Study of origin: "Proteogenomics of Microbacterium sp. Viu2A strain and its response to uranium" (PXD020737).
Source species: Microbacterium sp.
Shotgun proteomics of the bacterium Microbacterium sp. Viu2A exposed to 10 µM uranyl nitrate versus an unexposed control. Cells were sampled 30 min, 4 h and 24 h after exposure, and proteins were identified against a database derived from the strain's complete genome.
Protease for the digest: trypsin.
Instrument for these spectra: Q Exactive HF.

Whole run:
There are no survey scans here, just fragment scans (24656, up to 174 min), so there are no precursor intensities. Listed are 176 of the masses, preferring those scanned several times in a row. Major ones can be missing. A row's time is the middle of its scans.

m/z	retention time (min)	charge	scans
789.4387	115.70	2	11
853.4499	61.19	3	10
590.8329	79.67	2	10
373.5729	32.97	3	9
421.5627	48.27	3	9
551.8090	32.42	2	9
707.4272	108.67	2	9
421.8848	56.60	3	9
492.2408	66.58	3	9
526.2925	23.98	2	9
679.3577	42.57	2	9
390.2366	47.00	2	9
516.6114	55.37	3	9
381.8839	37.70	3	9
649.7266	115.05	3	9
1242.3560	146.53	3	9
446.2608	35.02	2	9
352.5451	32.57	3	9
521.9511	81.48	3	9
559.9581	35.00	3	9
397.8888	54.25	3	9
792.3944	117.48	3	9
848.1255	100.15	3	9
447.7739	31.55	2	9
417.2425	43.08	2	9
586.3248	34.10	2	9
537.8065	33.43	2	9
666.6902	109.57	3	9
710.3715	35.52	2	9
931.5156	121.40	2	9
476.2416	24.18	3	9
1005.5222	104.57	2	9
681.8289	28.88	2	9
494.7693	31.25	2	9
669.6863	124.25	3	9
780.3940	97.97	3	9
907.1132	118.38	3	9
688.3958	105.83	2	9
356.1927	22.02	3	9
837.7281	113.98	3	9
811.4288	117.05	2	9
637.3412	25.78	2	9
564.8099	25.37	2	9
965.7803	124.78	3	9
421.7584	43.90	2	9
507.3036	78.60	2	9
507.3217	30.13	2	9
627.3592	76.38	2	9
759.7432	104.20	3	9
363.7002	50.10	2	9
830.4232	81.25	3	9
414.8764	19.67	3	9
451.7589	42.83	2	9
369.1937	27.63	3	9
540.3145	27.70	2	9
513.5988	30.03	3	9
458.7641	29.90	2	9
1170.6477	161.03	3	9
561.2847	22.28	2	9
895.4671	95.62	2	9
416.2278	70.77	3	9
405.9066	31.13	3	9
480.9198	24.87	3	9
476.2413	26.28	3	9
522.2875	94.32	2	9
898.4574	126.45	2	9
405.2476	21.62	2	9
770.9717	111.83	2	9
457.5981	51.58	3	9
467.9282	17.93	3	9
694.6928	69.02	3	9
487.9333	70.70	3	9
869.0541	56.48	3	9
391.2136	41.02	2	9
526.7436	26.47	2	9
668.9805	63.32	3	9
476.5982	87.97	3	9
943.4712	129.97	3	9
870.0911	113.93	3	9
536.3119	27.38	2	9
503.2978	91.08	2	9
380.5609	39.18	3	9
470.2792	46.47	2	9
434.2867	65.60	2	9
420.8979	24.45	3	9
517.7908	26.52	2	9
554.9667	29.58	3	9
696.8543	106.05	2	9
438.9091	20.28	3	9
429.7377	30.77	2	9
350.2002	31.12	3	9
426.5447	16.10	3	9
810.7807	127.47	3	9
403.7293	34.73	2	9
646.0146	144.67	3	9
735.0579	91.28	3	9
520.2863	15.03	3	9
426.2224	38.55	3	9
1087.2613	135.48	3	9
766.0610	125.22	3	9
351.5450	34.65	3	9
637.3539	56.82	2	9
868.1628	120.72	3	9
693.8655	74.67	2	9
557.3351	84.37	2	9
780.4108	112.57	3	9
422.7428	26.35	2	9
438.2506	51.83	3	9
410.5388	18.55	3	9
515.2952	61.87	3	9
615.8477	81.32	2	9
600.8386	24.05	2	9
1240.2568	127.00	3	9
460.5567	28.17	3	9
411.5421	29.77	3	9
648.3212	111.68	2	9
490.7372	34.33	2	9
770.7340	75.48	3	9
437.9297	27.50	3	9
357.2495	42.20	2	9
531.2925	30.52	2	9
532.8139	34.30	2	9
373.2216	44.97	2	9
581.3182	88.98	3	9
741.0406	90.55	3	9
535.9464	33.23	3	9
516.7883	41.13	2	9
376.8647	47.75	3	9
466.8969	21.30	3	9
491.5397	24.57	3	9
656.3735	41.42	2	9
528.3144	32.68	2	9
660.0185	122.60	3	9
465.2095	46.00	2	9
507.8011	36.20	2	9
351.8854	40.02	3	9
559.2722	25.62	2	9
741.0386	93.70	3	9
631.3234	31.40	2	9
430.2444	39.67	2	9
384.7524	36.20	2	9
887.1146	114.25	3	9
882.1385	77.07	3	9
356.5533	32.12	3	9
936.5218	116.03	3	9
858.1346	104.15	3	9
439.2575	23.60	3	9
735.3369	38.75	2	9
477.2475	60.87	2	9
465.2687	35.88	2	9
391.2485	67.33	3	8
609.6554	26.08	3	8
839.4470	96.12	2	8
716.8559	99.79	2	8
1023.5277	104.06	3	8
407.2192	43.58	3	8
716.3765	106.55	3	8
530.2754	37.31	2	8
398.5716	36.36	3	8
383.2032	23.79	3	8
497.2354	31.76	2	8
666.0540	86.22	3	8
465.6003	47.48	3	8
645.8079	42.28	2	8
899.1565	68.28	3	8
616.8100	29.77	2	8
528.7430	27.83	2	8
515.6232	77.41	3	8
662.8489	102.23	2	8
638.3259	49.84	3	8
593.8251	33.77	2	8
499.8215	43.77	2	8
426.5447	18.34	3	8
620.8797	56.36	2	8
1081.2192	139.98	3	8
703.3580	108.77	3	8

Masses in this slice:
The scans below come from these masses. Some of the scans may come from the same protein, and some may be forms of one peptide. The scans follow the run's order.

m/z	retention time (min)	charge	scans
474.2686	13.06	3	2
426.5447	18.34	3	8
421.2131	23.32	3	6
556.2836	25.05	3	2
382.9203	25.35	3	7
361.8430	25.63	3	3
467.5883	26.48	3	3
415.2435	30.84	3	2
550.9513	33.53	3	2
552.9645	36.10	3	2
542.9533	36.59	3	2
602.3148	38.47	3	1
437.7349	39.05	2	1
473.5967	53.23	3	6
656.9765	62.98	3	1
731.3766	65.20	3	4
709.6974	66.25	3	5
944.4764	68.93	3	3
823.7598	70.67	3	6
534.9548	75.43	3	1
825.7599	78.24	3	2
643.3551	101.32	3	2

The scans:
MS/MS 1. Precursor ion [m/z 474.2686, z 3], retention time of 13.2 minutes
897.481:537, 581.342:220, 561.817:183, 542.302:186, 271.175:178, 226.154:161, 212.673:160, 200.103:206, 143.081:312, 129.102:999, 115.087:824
Leading candidate: AAGVPKGSATPHTVK
Probability correct: 90%
Fragment annotation: 129.102 (y(1)-H2O) | 115.087 (a(2)) | 897.481 (y(9)) | 143.081 (b(2)) | 581.342 (b(7)) | 200.103 (b(3)) | 561.817 (y(11)++) | 226.154 (PK internal)

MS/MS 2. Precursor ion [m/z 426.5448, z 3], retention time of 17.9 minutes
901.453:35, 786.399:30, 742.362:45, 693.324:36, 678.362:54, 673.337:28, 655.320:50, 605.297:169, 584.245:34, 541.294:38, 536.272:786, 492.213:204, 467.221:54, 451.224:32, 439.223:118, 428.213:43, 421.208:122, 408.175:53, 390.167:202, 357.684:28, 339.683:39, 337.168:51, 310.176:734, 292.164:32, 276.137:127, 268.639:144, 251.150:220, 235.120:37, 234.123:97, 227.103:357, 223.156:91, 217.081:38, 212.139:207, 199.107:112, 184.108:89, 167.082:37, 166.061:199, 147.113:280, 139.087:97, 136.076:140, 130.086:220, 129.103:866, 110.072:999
Leading candidate: M(ox)KTDIHPEYK
Probability correct: 99%
Fragment annotation: 110.072 (immonium H) | 129.103 (y(1)-H2O) | 536.272 (y(4)) | 310.176 (y(2)) | 227.103 (PE internal) | 147.113 (y(1)) | 130.086 (y(1)-NH3) | 251.150 (IH internal) | 212.139 (b(2)-CH4SO) | 492.213 (b(4)) | 390.167 (PEY internal) | 605.297 (b(5)) | 268.639 (y(4)++) | 136.076 (immonium Y) | 276.137 (b(2)) | 421.208 (y(3)-H2O) | 439.223 (y(3)) | 199.107 (PE-CO internal) | 223.156 (IH-CO internal) | 678.362 (b(6)-CH4SO) | 337.168 (y(5)++) | 655.320 (y(5)-H2O) | 742.362 (b(6)) | 428.213 (b(4)-CH4SO) | 217.081 (TD internal) | 235.120 (HP internal) | 901.453 (y(7)) | 292.164 (y(2)-H2O) | 451.224 (y(7)++) | 786.399 (y(6)) | 673.337 (y(5))

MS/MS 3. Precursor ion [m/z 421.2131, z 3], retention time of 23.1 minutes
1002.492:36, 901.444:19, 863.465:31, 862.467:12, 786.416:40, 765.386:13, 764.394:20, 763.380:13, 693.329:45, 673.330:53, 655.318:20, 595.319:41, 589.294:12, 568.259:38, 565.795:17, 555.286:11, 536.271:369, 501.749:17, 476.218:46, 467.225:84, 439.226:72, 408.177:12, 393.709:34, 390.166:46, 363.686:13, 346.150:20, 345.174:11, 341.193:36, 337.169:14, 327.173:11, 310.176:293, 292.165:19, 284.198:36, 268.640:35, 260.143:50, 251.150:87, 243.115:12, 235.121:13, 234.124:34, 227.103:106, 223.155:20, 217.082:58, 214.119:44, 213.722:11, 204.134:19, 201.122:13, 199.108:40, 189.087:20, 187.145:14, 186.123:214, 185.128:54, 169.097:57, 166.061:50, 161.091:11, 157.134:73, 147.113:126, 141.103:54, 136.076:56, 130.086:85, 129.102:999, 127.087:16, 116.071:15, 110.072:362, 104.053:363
Relative to scan 2, this peptide measures about 16.00 Da lighter. Recurring here: that scan's y(1), y(2), y(4), y(4)++, y(5), y(5)++, y(6) and y(7). Moved by the same mass: that scan's b(2) to 260.143, b(4) to 476.218.
Leading candidate: MKTDIHPEYK
Probability correct: 99%
Fragment annotation: 129.102 (y(1)-H2O) | 536.271 (y(4)) | 104.053 (immonium M) | 110.072 (immonium H) | 310.176 (y(2)) | 147.113 (y(1)) | 227.103 (PE internal) | 251.150 (IH internal) | 130.086 (y(1)-NH3) | 467.225 (TDIH internal) | 217.082 (TD internal) | 136.076 (immonium Y) | 673.330 (y(5)) | 260.143 (b(2)) | 476.218 (b(4)) | 390.166 (PEY internal) | 786.416 (y(6)) | 199.108 (PE-CO internal) | 1002.492 (y(8)) | 268.640 (y(4)++) | 393.709 (y(6)++) | 223.155 (IH-CO internal) | 655.318 (y(5)-H2O) | 189.087 (TD-CO internal) | 901.444 (y(7)) | 292.165 (y(2)-H2O) | 501.749 (y(8)++) | 565.795 (y(9)++) | 337.169 (y(5)++) | 235.121 (HP internal) | 363.686 (b(6)++) | 243.115 (b(2)-NH3) | 345.174 (KTD internal)

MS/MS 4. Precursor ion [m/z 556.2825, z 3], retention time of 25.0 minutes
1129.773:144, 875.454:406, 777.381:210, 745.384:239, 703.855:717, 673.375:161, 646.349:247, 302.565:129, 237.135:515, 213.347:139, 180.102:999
Leading candidate: IM(ox)DSAGRVEKFNQR
Probability correct: 60%
Fragment annotation: 703.855 (y(12)++) | 646.349 (y(11)++) | 745.384 (y(13)-CH4SO++) | 777.381 (y(13)++)

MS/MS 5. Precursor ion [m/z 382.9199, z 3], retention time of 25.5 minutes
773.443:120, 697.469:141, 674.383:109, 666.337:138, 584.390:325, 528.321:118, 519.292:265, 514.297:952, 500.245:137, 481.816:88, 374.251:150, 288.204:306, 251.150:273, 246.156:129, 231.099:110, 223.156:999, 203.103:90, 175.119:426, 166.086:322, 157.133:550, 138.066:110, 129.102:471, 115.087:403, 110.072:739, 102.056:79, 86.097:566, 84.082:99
Leading candidate: AIHKLPLKAR
Probability correct: 99%
Fragment annotation: 110.072 (immonium H) | 86.097 (immonium L/I) | 157.133 (a(2)) | 175.119 (y(1)) | 584.390 (y(5)) | 374.251 (y(3)) | 697.469 (y(6)) | 246.156 (y(2)) | 84.082 (immonium K-NH3) | 481.816 (y(8)++)

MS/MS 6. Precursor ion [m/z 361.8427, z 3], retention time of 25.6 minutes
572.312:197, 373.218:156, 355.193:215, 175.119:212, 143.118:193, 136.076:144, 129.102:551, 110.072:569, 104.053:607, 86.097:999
Leading candidate: MGWHAQPTR
Probability correct: 99%
Fragment annotation: 104.053 (immonium M) | 110.072 (immonium H) | 355.193 (y(6)++) | 175.119 (y(1)) | 572.312 (y(5)) | 373.218 (y(3))

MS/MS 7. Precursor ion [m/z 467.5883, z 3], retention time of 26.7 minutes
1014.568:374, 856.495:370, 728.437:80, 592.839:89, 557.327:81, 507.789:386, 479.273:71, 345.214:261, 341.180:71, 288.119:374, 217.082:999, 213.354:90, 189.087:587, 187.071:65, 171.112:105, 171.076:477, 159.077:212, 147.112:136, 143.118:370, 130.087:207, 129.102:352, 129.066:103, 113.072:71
Leading candidate: TDAVGTGANRLPTK
Probability correct: 99%
Fragment annotation: 217.082 (b(2)) | 189.087 (a(2)) | 507.789 (y(10)++) | 1014.568 (y(10)) | 288.119 (b(3)) | 143.118 (AV-CO internal) | 856.495 (y(8)) | 129.102 (y(1)-H2O) | 345.214 (y(3)) | 159.077 (GT internal) | 130.087 (y(1)-NH3) | 147.112 (y(1)) | 171.112 (AV internal) | 129.066 (GA internal) | 592.839 (y(12)++) | 557.327 (y(11)++) | 728.437 (y(6)) | 479.273 (y(9)++) | 187.071 (DA internal)

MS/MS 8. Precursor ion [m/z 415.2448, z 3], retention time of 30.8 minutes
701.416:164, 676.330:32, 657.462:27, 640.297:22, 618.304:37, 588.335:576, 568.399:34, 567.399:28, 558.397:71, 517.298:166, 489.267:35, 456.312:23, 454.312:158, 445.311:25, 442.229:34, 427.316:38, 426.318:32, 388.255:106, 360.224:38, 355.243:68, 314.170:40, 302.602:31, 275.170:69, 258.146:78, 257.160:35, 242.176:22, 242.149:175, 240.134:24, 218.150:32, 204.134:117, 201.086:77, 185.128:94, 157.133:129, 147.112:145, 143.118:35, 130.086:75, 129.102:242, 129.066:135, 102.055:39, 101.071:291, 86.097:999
Leading candidate: EGARGDVLKGLK at M+1
Probability correct: 80%
Fragment annotation: 86.097 (immonium L/I) | 129.102 (y(1)-H2O) | 147.112 (y(1)) | 130.086 (y(1)-NH3) | 558.397 (y(5)) | 102.055 (a(1)) | 657.462 (y(6)) | 445.311 (y(4))

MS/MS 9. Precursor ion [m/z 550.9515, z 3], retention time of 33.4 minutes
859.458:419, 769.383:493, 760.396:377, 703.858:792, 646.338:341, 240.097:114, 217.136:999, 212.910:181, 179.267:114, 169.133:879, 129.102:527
Leading candidate: IMDSAGRVEKFNQR
Probability correct: 60%
Fragment annotation: 217.136 (a(2)) | 703.858 (y(12)++) | 769.383 (y(13)++) | 646.338 (y(11)++)

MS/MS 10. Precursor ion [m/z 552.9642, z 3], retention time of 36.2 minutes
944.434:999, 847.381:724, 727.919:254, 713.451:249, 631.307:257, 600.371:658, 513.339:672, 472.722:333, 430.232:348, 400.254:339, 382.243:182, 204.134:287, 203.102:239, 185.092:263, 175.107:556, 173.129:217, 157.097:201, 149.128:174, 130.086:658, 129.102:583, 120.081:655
Leading candidate: TVKVTAIPSENSPEGK
Probability correct: 90%
Fragment annotation: 944.434 (y(9)) | 847.381 (y(8)) | 130.086 (y(1)-NH3) | 600.371 (b(6)) | 129.102 (y(1)-H2O) | 430.232 (y(4)) | 400.254 (KVTA internal) | 472.722 (y(9)++) | 204.134 (y(2)) | 185.092 (PS internal) | 631.307 (y(6)) | 713.451 (b(7)) | 173.129 (a(2)) | 157.097 (PS-CO internal)

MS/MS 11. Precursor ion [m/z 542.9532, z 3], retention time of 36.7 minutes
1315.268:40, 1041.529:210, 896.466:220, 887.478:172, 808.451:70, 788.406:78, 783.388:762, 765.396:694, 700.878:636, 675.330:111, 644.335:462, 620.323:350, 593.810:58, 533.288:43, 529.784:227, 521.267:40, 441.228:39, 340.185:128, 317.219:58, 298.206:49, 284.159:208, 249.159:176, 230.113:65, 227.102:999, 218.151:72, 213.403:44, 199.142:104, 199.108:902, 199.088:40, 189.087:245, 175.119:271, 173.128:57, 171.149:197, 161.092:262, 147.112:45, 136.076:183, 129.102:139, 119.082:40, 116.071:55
Leading candidate: PELTQPTGREETLR
Probability correct: 90%
Fragment annotation: 227.102 (b(2)) | 199.108 (a(2)) | 765.396 (y(13)++) | 700.878 (y(12)++) | 644.335 (y(11)++) | 175.119 (y(1)) | 529.784 (y(9)++) | 1041.529 (y(9)-NH3) | 340.185 (b(3)) | 230.113 (TQ internal) | 593.810 (y(10)++) | 521.267 (y(9)-NH3++) | 441.228 (b(4))
Probably mixed in: TSIYSTDVAK (2+, m/z 542.78): 147.112 (y(1)) | 189.087 (b(2)) | 218.151 (y(2)) | 317.219 (y(3)) | 533.288 (y(5)) | 620.323 (y(6)) | 783.388 (y(7)) | 896.466 (y(8))

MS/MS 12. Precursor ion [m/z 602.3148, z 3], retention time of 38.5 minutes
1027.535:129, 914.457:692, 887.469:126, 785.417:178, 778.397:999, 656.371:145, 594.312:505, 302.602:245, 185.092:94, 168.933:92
Leading candidate: VRTEGIEELPSPHQGR
Probability correct: 90%
Fragment annotation: 778.397 (y(7)) | 914.457 (b(8)) | 594.312 (y(5)) | 785.417 (b(7)) | 656.371 (b(6)) | 1027.535 (b(9)) | 185.092 (PS internal)

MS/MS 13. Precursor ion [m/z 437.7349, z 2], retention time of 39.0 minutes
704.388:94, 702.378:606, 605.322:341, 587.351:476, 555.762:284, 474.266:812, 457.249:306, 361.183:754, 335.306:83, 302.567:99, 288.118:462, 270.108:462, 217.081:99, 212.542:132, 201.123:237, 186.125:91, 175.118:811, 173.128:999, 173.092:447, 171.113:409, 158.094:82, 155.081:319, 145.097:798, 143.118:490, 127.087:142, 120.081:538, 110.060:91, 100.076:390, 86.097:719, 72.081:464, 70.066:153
Leading candidate: ATDLLGER
Probability correct: 99%
Fragment annotation: 474.266 (y(4)) | 175.118 (y(1)) | 145.097 (a(2)) | 361.183 (y(3)) | 86.097 (immonium L/I) | 702.378 (y(6)) | 143.118 (LG-CO internal) | 587.351 (y(5)) | 270.108 (b(3)-H2O) | 288.118 (b(3)) | 173.092 (b(2)) | 171.113 (LG internal) | 155.081 (b(2)-H2O) | 217.081 (TD internal) | 158.094 (y(1)-NH3)

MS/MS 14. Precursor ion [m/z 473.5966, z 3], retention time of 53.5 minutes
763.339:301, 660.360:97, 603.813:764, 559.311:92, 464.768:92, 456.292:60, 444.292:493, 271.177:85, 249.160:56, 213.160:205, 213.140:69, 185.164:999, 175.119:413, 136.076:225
Leading candidate: VIYDRNVDGVLR
Probability correct: 99%
Fragment annotation: 185.164 (a(2)) | 603.813 (y(10)++) | 444.292 (y(4)) | 175.119 (y(1)) | 136.076 (immonium Y) | 213.160 (b(2)) | 660.360 (y(11)++) | 559.311 (y(5)) | 464.768 (y(8)++) | 271.177 (y(2)-NH3)

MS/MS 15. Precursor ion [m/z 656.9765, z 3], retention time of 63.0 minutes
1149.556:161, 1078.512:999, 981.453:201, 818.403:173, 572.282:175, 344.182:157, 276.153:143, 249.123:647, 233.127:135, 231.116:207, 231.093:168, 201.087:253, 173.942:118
Leading candidate: EFAETELAPYAAERDEK
Probability correct: 90%
Fragment annotation: 1078.512 (y(9)) | 249.123 (a(2)) | 201.087 (AE internal) | 981.453 (y(8)) | 818.403 (y(7)) | 1149.556 (y(10)) | 344.182 (TEL internal) | 276.153 (y(2))

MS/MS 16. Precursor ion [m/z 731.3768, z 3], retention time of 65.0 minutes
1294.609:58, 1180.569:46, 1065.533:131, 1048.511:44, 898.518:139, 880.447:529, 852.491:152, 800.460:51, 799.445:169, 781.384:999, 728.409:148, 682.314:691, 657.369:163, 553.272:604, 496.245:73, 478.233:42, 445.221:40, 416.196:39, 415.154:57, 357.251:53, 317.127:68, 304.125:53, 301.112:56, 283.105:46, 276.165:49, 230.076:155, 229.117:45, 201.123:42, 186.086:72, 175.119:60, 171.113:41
Leading candidate: LKNAMVAAVNDGQVVEGGYTR
Probability correct: 99%
Fragment annotation: 781.384 (y(7)) | 682.314 (y(6)) | 553.272 (y(5)) | 880.447 (y(8)) | 799.445 (b(8)) | 657.369 (b(6)) | 230.076 (ND internal) | 728.409 (b(7)) | 898.518 (b(9)) | 1065.533 (y(10)) | 496.245 (y(4)) | 186.086 (NA internal) | 317.127 (NAM internal) | 175.119 (y(1)) | 1294.609 (y(12)) | 415.154 (NDGQ internal) | 301.112 (DGQ internal) | 276.165 (y(2)) | 1180.569 (y(11)) | 229.117 (VE internal) | 1048.511 (y(10)-NH3) | 478.233 (y(4)-H2O) | 201.123 (VE-CO internal) | 171.113 (VA internal) | 445.221 (KNAM internal) | 416.196 (NAMV internal)

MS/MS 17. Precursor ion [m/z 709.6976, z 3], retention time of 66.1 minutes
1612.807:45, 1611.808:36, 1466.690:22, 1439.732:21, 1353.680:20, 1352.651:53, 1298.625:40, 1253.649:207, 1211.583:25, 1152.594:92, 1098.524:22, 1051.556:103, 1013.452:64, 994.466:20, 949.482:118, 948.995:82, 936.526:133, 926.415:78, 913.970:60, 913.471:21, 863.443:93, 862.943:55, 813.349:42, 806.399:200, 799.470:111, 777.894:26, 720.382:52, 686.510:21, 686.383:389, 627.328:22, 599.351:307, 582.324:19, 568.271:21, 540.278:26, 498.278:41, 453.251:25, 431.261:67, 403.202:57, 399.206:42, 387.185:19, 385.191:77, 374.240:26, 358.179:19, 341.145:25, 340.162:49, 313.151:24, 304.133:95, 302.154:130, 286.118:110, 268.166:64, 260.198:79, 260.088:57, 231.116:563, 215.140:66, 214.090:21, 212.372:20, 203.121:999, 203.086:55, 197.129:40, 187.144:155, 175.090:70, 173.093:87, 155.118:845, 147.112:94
Leading candidate: VMATLGDSVTTDHISPAGNIK
Probability correct: 99%
Fragment annotation: 203.121 (a(2)) | 231.116 (b(2)) | 686.383 (y(7)) | 599.351 (y(6)) | 1253.649 (y(12)) | 806.399 (y(16)++) | 187.144 (TL-CO internal) | 936.526 (y(9)) | 302.154 (b(3)) | 799.470 (y(8)) | 1051.556 (y(10)) | 304.133 (MAT internal) | 147.112 (y(1)) | 863.443 (y(17)++ isotope) | 1152.594 (y(11)) | 173.093 (AT internal) | 948.995 (y(19)++) | 260.198 (y(2)) | 385.191 (b(4)-H2O) | 175.090 (MA-CO internal) | 431.261 (y(4)) | 215.140 (TL internal) | 403.202 (b(4)) | 260.088 (GDS internal) | 862.943 (y(17)++) | 203.086 (MA internal) | 720.382 (y(14)++) | 340.162 (PAGN internal) | 1612.807 (y(16) isotope) | 498.278 (b(5)-H2O) | 197.129 (TL-H2O internal) | 1611.808 (y(16)) | 777.894 (y(15)++) | 374.240 (y(3)) | 313.151 (SPAG internal) | 627.328 (y(12)++) | 913.471 (y(18)++) | 1439.732 (y(14)) | 387.185 (TLGD internal) | 582.324 (y(6)-NH3)

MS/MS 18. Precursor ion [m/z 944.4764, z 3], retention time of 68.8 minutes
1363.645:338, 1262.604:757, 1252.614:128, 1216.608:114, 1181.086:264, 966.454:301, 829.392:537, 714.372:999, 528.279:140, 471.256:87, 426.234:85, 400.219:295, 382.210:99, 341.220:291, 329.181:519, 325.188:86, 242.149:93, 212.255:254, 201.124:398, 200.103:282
Leading candidate: no confident match

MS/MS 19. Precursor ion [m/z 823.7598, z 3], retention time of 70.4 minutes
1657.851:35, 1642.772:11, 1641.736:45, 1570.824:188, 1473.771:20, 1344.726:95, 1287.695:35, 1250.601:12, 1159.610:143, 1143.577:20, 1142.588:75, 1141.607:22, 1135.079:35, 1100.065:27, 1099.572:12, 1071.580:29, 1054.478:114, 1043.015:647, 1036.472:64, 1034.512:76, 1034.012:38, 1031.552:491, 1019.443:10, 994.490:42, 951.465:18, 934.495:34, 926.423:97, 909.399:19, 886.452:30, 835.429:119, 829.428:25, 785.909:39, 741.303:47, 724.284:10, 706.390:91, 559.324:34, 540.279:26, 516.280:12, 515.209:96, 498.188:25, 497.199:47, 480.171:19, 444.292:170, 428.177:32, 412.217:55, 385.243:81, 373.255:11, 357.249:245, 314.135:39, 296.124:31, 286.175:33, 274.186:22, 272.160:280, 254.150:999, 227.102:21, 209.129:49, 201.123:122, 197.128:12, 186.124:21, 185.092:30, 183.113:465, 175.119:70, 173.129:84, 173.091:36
Leading candidate: VTAIPSENSPEGKQPVEFDAVVR
Probability correct: 99%
Fragment annotation: 254.150 (b(3)-H2O) | 1043.015 (y(19)++) | 1031.552 (y(9)) | 183.113 (b(2)-H2O) | 272.160 (b(3)) | 357.249 (a(4)) | 1570.824 (y(14)) | 444.292 (y(4)) | 1159.610 (y(10)) | 201.123 (b(2)) | 835.429 (y(7)) | 515.209 (PSENS internal) | 1344.726 (y(12)) | 706.390 (y(6)) | 173.129 (a(2)) | 385.243 (b(4)) | 1034.512 (y(19)-NH3++) | 1142.588 (y(10)-NH3) | 175.119 (y(1)) | 412.217 (PEGK internal) | 994.490 (y(18)++) | 314.135 (PSE internal) | 785.909 (y(14)++) | 1034.012 (y(19)-H2O++) | 173.091 (TA internal) | 1287.695 (y(11)) | 1135.079 (y(21)++) | 1657.851 (y(15)) | 559.324 (y(5)) | 934.495 (y(8)) | 286.175 (TAI internal) | 428.177 (PSEN internal) | 296.124 (PSE-H2O internal) | 185.092 (PS internal) | 886.452 (y(16)++) | 540.279 (PEGKQ internal) | 829.428 (y(15)++) | 1141.607 (y(10)-H2O) | 274.186 (y(2)) | 227.102 (PE internal) | 186.124 (GK internal) | 1473.771 (y(13)) | 197.128 (PV internal) | 516.280 (y(9)++) | 373.255 (y(3))

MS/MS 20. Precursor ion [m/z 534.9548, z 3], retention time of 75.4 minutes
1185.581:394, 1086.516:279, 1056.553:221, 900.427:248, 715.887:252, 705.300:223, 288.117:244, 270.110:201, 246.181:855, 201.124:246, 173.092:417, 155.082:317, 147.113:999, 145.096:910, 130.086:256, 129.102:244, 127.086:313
Leading candidate: ATDLLGERTDWVVK
Probability correct: 90%
Fragment annotation: 147.113 (y(1)) | 145.096 (a(2)) | 246.181 (y(2)) | 173.092 (b(2)) | 155.082 (b(2)-H2O) | 130.086 (y(1)-NH3) | 715.887 (y(12)++) | 129.102 (y(1)-H2O) | 288.117 (b(3)) | 270.110 (b(3)-H2O)

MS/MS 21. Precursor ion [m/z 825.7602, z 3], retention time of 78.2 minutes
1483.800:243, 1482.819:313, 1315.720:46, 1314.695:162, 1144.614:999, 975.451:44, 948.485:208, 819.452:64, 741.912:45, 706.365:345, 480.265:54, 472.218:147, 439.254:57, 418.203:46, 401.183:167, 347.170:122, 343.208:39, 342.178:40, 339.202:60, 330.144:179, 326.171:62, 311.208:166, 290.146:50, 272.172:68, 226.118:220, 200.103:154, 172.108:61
Leading candidate: QAFAAASSSTAPAGLPVELPEHAPR
Probability correct: 99%
Fragment annotation: 1144.614 (y(10)) | 706.365 (y(6)) | 1482.819 (y(14)) | 226.118 (PAG internal) | 948.485 (y(8)) | 330.144 (b(3)-NH3) | 401.183 (b(4)-NH3) | 1314.695 (y(12)) | 200.103 (b(2)) | 472.218 (b(5)-NH3) | 347.170 (b(3)) | 272.172 (y(2)) | 819.452 (y(7)) | 326.171 (PVE internal) | 172.108 (y(3)++) | 339.202 (PAGL internal) | 439.254 (LPVE internal) | 480.265 (y(4)) | 418.203 (b(4)) | 741.912 (y(14)++) | 975.451 (b(11)-H2O) | 343.208 (y(3))

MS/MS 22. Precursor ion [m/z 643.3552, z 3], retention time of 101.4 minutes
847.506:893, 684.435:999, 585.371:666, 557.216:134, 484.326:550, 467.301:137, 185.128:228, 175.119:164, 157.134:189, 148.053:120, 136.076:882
Leading candidate: LALPTENDNLYVTPLVR
Probability correct: 90%
Fragment annotation: 684.435 (y(6)) | 847.506 (y(7)) | 136.076 (immonium Y) | 585.371 (y(5)) | 484.326 (y(4)) | 185.128 (b(2)) | 157.134 (a(2)) | 175.119 (y(1)) | 467.301 (y(4)-NH3) | 557.216 (PTEND internal)

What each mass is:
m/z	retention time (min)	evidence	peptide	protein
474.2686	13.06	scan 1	AAGVPKGSATPHTVK	rplK
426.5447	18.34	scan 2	M(ox)KTDIHPEYK	rpmE2
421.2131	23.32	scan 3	MKTDIHPEYK	rpmE2
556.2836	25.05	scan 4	IM(ox)DSAGRVEKFNQR (uncertain)	rpmE2, if the peptide is right
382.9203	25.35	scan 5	AIHKLPLKAR	rplP
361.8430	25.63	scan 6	MGWHAQPTR	Acyl-CoA dehydrogenase family protein (A0AAJ6AML4)
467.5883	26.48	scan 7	TDAVGTGANRLPTK	BCCT family transporter (A0AAD3X071)
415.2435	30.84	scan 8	EGARGDVLKGLK at M+1 (uncertain)	-
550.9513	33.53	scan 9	IMDSAGRVEKFNQR (uncertain)	rpmE2, if the peptide is right
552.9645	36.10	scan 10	TVKVTAIPSENSPEGK	Aconitate hydratase A (A0AAD3X587)
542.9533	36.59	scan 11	PELTQPTGREETLR	SDR family oxidoreductase (A0AAD3X0M5)
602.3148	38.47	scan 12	VRTEGIEELPSPHQGR	murB
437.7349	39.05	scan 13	ATDLLGER	Adenylosuccinate synthase (A0ACD4B5X1)
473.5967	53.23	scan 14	VIYDRNVDGVLR	Aconitate hydratase A (A0AAD3X587)
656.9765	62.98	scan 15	EFAETELAPYAAERDEK	Acyl-CoA dehydrogenase family protein (A0AAJ6AML4)
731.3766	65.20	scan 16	LKNAMVAAVNDGQVVEGGYTR	Aconitate hydratase A (A0AAD3X587)
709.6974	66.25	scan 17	VMATLGDSVTTDHISPAGNIK	Aconitate hydratase A (A0AAD3X587)
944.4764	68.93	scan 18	unlabelled	-
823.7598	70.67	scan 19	VTAIPSENSPEGKQPVEFDAVVR	Aconitate hydratase A (A0AAD3X587)
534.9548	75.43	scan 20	ATDLLGERTDWVVK	Adenylosuccinate synthase (A0ACD4B5X1)
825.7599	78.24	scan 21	QAFAAASSSTAPAGLPVELPEHAPR	rsmH
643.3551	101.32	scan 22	LALPTENDNLYVTPLVR	Dihydrolipoamide acetyltransferase component of pyruvate dehydrogenase complex (A0A4Y4BAF7)

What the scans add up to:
- Scans 6 and 15: 2 peptides of Acyl-CoA dehydrogenase family protein (PWF71_15120, A0AAJ6AML4, Microbacterium maritypicum). These scans cover residues 22-38 and 204-212 of its 401 residues.
- Scans 10, 14, 16, 17 and 19: 5 peptides of Aconitate hydratase A (F6W70_08850, A0AAD3X587, Microbacterium maritypicum). These scans cover residues 187-198, 702-722, 764-784 and 895-920 of its 944 residues.
- Scans 13 and 20: 2 peptides of Adenylosuccinate synthase (NMQ05_00465, A0ACD4B5X1, Microbacterium maritypicum). These scans cover residues 19-32 of its 428 residues.